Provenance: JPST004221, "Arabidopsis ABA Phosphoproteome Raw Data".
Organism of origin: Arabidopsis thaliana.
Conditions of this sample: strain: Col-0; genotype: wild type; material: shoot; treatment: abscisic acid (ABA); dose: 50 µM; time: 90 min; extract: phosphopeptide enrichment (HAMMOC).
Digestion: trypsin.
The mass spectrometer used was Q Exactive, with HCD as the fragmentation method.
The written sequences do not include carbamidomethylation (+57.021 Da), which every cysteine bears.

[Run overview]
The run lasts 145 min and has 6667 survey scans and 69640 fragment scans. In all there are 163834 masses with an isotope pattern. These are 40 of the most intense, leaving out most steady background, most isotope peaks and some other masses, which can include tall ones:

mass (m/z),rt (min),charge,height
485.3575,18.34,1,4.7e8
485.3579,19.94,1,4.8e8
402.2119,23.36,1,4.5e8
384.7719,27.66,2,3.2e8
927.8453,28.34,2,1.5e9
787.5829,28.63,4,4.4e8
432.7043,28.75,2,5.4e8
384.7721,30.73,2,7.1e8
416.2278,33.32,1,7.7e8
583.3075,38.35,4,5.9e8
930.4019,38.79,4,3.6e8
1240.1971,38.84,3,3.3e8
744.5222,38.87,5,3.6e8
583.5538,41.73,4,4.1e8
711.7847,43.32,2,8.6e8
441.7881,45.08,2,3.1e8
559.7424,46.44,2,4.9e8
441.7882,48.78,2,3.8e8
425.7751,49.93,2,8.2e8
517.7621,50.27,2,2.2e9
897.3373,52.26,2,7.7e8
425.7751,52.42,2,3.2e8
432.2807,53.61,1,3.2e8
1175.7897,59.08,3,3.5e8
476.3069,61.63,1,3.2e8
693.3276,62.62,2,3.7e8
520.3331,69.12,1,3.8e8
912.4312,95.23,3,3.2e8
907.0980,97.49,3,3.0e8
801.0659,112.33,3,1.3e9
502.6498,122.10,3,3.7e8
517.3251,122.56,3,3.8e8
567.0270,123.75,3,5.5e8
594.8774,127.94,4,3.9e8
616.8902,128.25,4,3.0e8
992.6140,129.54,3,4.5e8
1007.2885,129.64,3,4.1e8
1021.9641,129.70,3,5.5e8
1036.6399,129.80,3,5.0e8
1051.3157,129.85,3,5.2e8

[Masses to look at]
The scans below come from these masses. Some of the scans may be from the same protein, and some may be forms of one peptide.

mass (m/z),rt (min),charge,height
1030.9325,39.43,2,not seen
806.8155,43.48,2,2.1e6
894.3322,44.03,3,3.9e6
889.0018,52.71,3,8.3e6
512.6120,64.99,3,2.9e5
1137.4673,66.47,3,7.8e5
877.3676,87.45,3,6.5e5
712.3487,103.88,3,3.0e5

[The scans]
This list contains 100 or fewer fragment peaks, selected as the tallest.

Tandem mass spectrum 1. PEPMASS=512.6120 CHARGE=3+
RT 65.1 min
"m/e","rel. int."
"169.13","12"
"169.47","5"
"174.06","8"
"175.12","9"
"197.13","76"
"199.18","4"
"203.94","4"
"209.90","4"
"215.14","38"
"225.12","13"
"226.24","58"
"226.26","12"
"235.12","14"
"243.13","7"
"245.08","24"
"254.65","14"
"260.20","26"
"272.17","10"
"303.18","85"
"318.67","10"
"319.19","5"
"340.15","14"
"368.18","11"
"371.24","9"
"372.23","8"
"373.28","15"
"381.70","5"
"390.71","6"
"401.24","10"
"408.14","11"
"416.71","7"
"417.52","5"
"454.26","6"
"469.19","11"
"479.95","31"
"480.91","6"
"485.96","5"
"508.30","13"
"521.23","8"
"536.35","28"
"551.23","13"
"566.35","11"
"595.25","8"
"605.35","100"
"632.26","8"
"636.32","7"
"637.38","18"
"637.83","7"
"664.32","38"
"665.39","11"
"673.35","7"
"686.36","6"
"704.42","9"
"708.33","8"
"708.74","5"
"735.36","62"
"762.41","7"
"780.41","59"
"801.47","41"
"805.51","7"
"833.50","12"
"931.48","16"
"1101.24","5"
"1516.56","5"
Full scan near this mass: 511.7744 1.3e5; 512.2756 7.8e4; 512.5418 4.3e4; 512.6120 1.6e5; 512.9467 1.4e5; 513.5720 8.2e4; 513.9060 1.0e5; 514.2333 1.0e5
First choice: RLS[Phospho]NLAPVPHVPR
Estimated probability: 0.99
Interpreted peaks:
mz,ion
169.13,PV-CO internal
175.12,y1+
197.13,PV internal
235.12,PH internal
254.65,y4++
272.17,y2+
303.18,y5++
319.19,b6-H3PO4++
368.18,b6++
371.24,y3+
401.24,y7++
416.71,b7++
479.95,prec-H3PO4+++
508.30,y4+
551.23,b4+
566.35,b5-H3PO4+
605.35,y5+
636.32,a5+
637.38,b6-H3PO4+
664.32,b5+
704.42,y6+
735.36,b6+
801.47,y7+
833.50,b8-H3PO4+
931.48,b8+

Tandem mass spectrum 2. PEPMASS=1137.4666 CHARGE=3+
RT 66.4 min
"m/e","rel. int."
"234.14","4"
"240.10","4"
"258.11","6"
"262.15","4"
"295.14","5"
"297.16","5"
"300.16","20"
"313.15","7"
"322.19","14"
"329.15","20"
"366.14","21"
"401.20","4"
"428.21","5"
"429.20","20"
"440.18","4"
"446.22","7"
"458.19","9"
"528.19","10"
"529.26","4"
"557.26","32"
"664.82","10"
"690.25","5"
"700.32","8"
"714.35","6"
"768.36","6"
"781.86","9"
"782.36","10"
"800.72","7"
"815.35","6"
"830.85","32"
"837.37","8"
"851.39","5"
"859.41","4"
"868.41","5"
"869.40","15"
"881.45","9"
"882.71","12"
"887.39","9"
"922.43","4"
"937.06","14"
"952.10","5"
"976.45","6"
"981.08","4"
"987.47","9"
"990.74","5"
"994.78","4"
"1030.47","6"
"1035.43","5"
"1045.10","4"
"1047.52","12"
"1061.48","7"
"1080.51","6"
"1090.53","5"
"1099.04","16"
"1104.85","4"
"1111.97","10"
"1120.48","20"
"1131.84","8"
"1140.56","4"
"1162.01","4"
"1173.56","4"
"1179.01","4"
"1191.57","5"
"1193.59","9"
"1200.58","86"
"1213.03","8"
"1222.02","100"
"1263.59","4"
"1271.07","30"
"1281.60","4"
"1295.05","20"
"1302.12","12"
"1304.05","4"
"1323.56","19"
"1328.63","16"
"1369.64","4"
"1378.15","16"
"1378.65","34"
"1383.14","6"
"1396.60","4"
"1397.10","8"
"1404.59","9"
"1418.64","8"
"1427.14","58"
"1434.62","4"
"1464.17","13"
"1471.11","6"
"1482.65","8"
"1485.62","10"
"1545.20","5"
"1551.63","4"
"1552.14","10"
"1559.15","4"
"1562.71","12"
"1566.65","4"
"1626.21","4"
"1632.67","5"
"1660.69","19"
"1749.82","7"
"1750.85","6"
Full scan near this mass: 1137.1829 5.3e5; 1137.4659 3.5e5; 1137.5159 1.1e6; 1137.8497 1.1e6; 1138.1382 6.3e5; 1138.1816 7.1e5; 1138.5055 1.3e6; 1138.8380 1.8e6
First choice: unknown

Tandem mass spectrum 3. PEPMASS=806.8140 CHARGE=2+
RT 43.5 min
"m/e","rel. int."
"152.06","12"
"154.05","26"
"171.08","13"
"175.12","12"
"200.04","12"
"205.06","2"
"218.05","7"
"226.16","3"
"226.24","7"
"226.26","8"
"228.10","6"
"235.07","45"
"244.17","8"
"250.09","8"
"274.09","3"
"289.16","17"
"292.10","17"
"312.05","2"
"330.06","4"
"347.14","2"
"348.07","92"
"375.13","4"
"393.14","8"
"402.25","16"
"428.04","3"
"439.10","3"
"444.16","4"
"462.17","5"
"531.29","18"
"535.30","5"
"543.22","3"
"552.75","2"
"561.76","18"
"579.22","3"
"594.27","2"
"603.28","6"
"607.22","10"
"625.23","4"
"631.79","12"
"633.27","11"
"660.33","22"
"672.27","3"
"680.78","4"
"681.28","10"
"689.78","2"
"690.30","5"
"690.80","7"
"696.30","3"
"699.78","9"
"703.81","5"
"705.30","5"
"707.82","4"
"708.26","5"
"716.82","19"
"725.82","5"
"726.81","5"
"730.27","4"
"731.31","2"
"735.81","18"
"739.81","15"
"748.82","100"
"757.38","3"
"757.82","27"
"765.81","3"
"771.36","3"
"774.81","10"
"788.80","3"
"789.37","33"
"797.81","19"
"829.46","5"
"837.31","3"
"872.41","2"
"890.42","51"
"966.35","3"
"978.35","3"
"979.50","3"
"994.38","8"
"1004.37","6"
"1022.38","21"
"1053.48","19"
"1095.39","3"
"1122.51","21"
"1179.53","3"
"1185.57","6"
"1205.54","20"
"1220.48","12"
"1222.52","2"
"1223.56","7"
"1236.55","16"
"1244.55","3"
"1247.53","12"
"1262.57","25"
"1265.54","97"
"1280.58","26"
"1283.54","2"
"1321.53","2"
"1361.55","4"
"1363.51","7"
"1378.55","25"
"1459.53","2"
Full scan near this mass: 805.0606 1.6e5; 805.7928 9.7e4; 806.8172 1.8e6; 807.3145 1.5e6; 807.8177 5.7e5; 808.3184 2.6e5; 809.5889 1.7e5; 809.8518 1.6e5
First choice: SM[Oxidation]GTS[Phospho]YTEEELNR
Estimated probability: 0.99
Interpreted peaks:
mz,ion
171.08,b2-CH4SO+
175.12,y1+
228.10,b3-CH4SO+
235.07,b2+
274.09,b3-H2O+
289.16,y2+
292.10,b3+
375.13,b4-H2O+
393.14,b4+
402.25,y3+
462.17,b5-H3PO4+
531.29,y4+
561.76,y9-H3PO4++
625.23,b6-H3PO4+
660.33,y5+
680.78,y11-H2O++
689.78,y11++
757.82,prec-H3PO4++
771.36,y6-H2O+
774.81,prec-CH4SO++
789.37,y6+
797.81,prec-H2O++
872.41,y7-H2O+
890.42,y7+
1053.48,y8+
1122.51,y9-H3PO4+
1220.48,y9+
1223.56,y10-H3PO4+
1280.58,y11-H3PO4+
1321.53,y10+
1378.55,y11+

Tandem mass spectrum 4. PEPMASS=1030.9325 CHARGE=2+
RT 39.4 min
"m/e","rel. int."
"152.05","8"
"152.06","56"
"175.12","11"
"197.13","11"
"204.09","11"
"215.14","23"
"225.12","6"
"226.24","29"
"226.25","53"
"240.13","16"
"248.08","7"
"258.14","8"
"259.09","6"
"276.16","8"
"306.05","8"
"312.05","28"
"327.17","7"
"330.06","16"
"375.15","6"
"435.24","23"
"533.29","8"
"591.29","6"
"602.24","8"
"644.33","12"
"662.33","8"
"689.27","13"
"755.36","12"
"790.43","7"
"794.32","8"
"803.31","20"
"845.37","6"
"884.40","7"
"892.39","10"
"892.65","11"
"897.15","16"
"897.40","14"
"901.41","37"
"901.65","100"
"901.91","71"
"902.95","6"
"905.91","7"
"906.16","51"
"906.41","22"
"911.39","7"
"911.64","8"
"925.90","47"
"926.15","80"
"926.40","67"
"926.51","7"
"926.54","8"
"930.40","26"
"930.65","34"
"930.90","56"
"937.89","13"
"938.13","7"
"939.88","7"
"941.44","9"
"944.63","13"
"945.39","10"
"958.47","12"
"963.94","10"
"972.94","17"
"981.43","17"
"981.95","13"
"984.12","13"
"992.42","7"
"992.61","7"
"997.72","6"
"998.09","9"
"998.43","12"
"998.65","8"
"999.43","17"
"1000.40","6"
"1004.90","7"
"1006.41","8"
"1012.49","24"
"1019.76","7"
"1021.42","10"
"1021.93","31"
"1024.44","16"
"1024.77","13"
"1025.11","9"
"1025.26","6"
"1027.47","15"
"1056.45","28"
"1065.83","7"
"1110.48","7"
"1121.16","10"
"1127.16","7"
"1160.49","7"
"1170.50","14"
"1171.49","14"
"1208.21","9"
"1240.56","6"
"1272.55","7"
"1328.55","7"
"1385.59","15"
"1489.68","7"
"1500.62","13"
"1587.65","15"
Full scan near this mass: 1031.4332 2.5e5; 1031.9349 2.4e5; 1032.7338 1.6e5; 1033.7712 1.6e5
First choice: VSASESN[Deamidated]GGTNGPVNSS[Phospho]PYR
Estimated probability: 0.90
Interpreted peaks:
mz,ion
175.12,y1+
240.13,b3-H2O+
258.14,b3+
327.17,b4-H2O+
435.24,y3+
591.29,y5-H3PO4+
602.24,y4+
689.27,y5+
794.32,y15++
803.31,y6+
937.89,y18++
958.47,y9-H3PO4+
981.43,y8-H2O+
981.95,prec-H3PO4++
999.43,y8+
1021.93,prec-H2O++
1056.45,y9+
1170.50,y10+
1171.49,y10+ isotope
1240.56,b14-H2O+
1328.55,y12+
1385.59,y13+
1489.68,y15-H3PO4+
1500.62,y14+
1587.65,y15+

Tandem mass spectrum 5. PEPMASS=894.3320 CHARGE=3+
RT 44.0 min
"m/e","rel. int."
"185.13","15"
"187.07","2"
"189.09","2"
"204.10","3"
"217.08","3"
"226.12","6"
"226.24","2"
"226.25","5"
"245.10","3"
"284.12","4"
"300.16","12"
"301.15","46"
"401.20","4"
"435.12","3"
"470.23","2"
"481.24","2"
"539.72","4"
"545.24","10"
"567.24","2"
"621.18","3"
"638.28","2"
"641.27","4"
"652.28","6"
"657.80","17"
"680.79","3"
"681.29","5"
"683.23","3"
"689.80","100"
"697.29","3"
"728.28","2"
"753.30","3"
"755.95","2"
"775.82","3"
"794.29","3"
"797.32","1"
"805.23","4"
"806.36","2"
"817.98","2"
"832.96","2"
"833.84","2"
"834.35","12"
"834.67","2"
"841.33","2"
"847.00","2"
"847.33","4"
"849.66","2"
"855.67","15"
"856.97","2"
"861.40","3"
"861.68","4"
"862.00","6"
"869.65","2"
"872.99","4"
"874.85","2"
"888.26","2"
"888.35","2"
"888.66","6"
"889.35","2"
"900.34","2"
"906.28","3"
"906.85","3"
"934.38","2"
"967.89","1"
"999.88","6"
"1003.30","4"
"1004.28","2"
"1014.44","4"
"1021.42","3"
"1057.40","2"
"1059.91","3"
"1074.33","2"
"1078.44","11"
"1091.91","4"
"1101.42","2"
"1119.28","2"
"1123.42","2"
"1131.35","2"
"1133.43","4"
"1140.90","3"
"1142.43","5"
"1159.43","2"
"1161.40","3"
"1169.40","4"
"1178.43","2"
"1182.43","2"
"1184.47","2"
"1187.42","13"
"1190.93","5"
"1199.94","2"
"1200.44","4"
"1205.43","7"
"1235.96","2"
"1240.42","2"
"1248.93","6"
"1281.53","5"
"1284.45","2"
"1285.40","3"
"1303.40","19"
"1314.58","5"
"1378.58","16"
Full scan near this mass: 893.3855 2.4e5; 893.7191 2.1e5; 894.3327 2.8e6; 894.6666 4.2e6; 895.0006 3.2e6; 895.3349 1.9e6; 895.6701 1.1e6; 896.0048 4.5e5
First choice: LADTS[Phospho]DGEM[Oxidation]DGDPPYSHDHPM[Oxidation]PQG
Estimated probability: 0.99
Interpreted peaks:
mz,ion
185.13,b2+
187.07,y2-NH3+
189.09,DT-CO internal
204.10,y2+
217.08,DT internal
226.12,PQ internal
245.10,PM[Oxidation] internal
284.12,y3-NH3+
300.16,b3+
301.15,y3+
401.20,b4+
435.12,M[Oxidation]DGD internal
470.23,b5-H3PO4+
481.24,y5-CH4SO+
545.24,y5+
641.27,y11++
657.80,y12-CH4SO++
680.79,y12-H2O++
681.29,y12-NH3++
683.23,b6+
689.80,y12++
697.29,PPYSHD internal
775.82,y14++
797.32,y7+
832.96,y22+++
861.68,prec-H3PO4+++
872.99,prec-CH4SO+++
874.85,y16-CH4SO++
888.66,prec-NH3+++
906.85,y16++
934.38,y8+
999.88,y18++
1021.42,y9+
1057.40,y19++
1091.91,y20-H3PO4++
1131.35,b10+
1140.90,y20++
1142.43,y21-H3PO4++
1184.47,y10+
1190.93,b21++
1199.94,y22-H3PO4++
1200.44,y22-H3PO4++ isotope
1205.43,b12-H3PO4+
1240.42,y22-NH3++
1248.93,y22++
1281.53,y11+
1284.45,y23++
1285.40,b12-H2O+
1303.40,b12+
1314.58,y12-CH4SO+
1378.58,y12+

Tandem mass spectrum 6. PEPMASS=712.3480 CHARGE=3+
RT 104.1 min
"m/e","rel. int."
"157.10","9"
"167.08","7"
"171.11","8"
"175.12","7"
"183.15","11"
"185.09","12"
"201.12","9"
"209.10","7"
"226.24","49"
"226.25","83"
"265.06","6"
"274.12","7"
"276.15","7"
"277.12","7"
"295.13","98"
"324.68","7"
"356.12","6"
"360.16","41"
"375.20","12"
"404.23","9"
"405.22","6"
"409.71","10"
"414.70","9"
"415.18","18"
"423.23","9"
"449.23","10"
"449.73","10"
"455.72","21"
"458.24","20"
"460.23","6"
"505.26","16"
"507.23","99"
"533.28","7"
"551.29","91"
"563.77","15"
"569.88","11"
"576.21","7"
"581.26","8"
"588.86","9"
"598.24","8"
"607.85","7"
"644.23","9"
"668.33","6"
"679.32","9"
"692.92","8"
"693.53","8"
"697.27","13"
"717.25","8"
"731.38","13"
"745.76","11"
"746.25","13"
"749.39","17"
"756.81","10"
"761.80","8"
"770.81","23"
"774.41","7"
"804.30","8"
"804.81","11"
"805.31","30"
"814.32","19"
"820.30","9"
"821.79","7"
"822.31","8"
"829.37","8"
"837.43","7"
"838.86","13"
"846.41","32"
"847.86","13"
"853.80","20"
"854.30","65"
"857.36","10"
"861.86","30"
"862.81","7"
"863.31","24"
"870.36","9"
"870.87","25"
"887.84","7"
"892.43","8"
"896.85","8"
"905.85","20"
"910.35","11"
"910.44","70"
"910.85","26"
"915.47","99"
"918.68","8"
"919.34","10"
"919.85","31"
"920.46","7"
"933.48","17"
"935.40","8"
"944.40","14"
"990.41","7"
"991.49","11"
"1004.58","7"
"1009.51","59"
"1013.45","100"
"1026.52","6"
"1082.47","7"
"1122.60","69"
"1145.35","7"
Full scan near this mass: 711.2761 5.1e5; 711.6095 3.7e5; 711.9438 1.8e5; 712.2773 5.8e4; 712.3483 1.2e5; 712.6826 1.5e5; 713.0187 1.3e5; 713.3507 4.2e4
First choice: HATIQPFDVLPS[Phospho]PTFSAAR
Estimated probability: 0.70
Lower-ranked matches: HATIQPFDVLPSPTFS[Phospho]AAR (prob. 0.25)
Too few site-determining ions to place the modification firmly.
Interpreted peaks for the leading candidate:
mz,ion
175.12,y1+
209.10,b2+
265.06,PS[Phospho] internal
276.15,b5++
324.68,b6++
360.16,PFD internal
375.20,y7++
404.23,y4+
405.22,b4-H2O+
409.71,y8-H3PO4++
423.23,b4+
455.72,b8++
458.24,y9-H3PO4++
505.26,b9++
507.23,y9++
533.28,b5-H2O+
551.29,b5+
563.77,y10++
731.38,y7-H2O+
749.39,y7+
892.43,b8-H2O+
910.44,b8+
915.47,y9-H3PO4+
991.49,b9-H2O+
1009.51,b9+
1013.45,y9+
1122.60,b10+

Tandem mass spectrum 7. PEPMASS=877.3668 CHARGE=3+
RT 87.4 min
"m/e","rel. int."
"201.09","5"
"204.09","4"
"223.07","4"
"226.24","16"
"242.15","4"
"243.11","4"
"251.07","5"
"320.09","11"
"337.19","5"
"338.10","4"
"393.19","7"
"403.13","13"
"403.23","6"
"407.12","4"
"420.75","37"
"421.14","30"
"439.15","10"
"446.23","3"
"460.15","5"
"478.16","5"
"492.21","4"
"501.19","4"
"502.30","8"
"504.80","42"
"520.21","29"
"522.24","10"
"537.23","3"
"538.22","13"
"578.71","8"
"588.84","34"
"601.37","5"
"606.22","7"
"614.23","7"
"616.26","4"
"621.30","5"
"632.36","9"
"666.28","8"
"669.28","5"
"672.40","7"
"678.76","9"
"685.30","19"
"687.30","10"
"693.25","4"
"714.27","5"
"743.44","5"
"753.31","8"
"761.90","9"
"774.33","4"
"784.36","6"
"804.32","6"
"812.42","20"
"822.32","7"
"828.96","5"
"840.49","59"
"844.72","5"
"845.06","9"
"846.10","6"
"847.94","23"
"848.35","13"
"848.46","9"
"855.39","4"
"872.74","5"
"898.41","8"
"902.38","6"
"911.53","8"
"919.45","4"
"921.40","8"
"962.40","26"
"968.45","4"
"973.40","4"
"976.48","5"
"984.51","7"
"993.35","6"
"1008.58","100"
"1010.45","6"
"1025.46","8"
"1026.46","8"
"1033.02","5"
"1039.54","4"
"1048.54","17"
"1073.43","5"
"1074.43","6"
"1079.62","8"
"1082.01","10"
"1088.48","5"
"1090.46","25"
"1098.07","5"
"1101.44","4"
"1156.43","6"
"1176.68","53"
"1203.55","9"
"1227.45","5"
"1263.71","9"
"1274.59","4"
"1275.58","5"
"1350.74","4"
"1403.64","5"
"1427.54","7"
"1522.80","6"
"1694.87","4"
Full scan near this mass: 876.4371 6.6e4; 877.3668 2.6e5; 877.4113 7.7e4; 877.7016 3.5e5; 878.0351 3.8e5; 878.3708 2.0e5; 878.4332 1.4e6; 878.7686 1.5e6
First choice: DGM[Oxidation]SAQSEGNYAEALQNYYEAM[Oxidation]R
Estimated probability: 0.99
Interpreted peaks:
mz,ion
320.09,b3+
393.19,y3+
407.12,b4+
460.15,b5-H2O+
478.16,b5+
522.24,y4+
606.22,b6+
621.30,y5-CH4SO+
685.30,y5+
693.25,b7+
784.36,y6-CH4SO+
848.35,y6+
898.41,y7-CH4SO+
962.40,y7+
993.35,b10+
1026.46,y8-CH4SO+
1073.43,y8-NH3+
1074.43,y8-NH3+ isotope
1090.46,y8+
1156.43,b11+
1203.55,y9+
1274.59,y10+
1275.58,y10+ isotope
1403.64,y11+
1427.54,b14+

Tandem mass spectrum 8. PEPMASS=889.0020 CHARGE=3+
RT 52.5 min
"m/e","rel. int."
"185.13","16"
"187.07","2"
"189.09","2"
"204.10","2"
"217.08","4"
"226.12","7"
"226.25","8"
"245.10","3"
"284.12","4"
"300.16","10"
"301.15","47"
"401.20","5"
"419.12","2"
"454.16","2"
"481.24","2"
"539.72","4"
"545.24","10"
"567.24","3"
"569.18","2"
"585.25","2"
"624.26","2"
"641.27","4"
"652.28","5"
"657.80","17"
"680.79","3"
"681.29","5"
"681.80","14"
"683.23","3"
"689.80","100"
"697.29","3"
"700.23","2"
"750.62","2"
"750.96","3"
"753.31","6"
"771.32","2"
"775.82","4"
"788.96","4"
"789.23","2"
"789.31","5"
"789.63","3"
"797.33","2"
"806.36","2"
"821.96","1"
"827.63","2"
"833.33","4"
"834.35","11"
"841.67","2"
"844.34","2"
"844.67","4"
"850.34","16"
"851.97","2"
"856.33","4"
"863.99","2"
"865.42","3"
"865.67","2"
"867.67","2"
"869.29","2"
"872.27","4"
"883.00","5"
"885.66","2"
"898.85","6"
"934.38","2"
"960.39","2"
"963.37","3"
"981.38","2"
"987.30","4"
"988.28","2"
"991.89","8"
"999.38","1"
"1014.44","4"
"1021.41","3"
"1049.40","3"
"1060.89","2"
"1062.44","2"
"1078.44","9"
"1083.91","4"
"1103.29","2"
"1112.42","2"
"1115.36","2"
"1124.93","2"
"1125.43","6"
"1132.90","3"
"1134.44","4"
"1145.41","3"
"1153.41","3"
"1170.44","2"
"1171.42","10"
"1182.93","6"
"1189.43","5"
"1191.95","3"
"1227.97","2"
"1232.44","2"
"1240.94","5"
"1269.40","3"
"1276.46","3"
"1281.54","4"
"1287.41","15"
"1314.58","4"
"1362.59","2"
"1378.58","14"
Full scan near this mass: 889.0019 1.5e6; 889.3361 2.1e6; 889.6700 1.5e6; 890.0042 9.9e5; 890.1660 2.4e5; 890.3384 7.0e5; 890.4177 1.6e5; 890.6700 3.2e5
Compared with scan 5, this peptide measures about 15.99 Da lighter. Recurring here: that scan's y7+, y8+, y9+, y11+, y11++, y12+, y12++ and y14++. Moved by the same mass, divided by the ion's charge: scan 5's b10+ to 1115.36, b12+ to 1287.41, b21++ to 1182.93, y16++ to 898.85, y18++ to 991.89.
First choice: LADTS[Phospho]DGEMDGDPPYSHDHPM[Oxidation]PQG
Estimated probability: 0.99
Interpreted peaks:
mz,ion
185.13,b2+
187.07,y2-NH3+
189.09,DT-CO internal
204.10,y2+
217.08,DT internal
226.12,PQ internal
245.10,PM[Oxidation] internal
284.12,y3-NH3+
300.16,b3+
301.15,y3+
401.20,b4+
419.12,MDGD internal
481.24,y5-CH4SO+
545.24,y5+
585.25,b6-H3PO4+
641.27,y11++
657.80,y12-CH4SO++
680.79,y12-H2O++
681.29,y12-NH3++
683.23,b6+
689.80,y12++
697.29,PPYSHD internal
771.32,b8-H3PO4+
775.82,y14++
797.33,y7+
827.63,y22+++
833.33,y15++
856.33,prec-H3PO4+++
867.67,prec-CH4SO+++
869.29,b8+
883.00,prec-H2O+++
898.85,y16++
934.38,y8+
963.37,y17++
991.89,y18++
1021.41,y9+
1049.40,y19++
1060.89,b19++
1083.91,y20-H3PO4++
1115.36,b10+
1132.90,y20++
1134.44,y21-H3PO4++
1182.93,b21++
1189.43,b12-H3PO4+
1191.95,y22-H3PO4++
1240.94,y22++
1269.40,b12-H2O+
1276.46,y23++
1281.54,y11+
1287.41,b12+
1314.58,y12-CH4SO+
1378.58,y12+

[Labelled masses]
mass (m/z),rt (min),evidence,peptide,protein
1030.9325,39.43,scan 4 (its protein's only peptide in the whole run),VSASESN[Deamidated]GGTNGPVNSS[Phospho]PYR,FH6 (rests on one peptide)
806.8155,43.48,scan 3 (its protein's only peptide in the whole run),SM[Oxidation]GTS[Phospho]YTEEELNR,CML26 (rests on one peptide)
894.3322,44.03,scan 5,LADTS[Phospho]DGEM[Oxidation]DGDPPYSHDHPM[Oxidation]PQG,EML1
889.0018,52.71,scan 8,LADTS[Phospho]DGEMDGDPPYSHDHPM[Oxidation]PQG,EML1
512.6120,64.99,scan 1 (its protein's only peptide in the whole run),RLS[Phospho]NLAPVPHVPR,OTU12 (rests on one peptide)
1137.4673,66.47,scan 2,no label,-
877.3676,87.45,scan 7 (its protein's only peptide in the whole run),DGM[Oxidation]SAQSEGNYAEALQNYYEAM[Oxidation]R,ycf3 (rests on one peptide)
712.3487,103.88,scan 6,HATIQPFDVLPS[Phospho]PTFSAAR (site uncertain),EML1

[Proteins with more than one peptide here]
- Scans 5, 6 and 8: 2 peptides of Protein EMSY-LIKE 1 (EML1, Q9C7C4). These scans cover residues 79-97 and 304-327 of its 327 residues.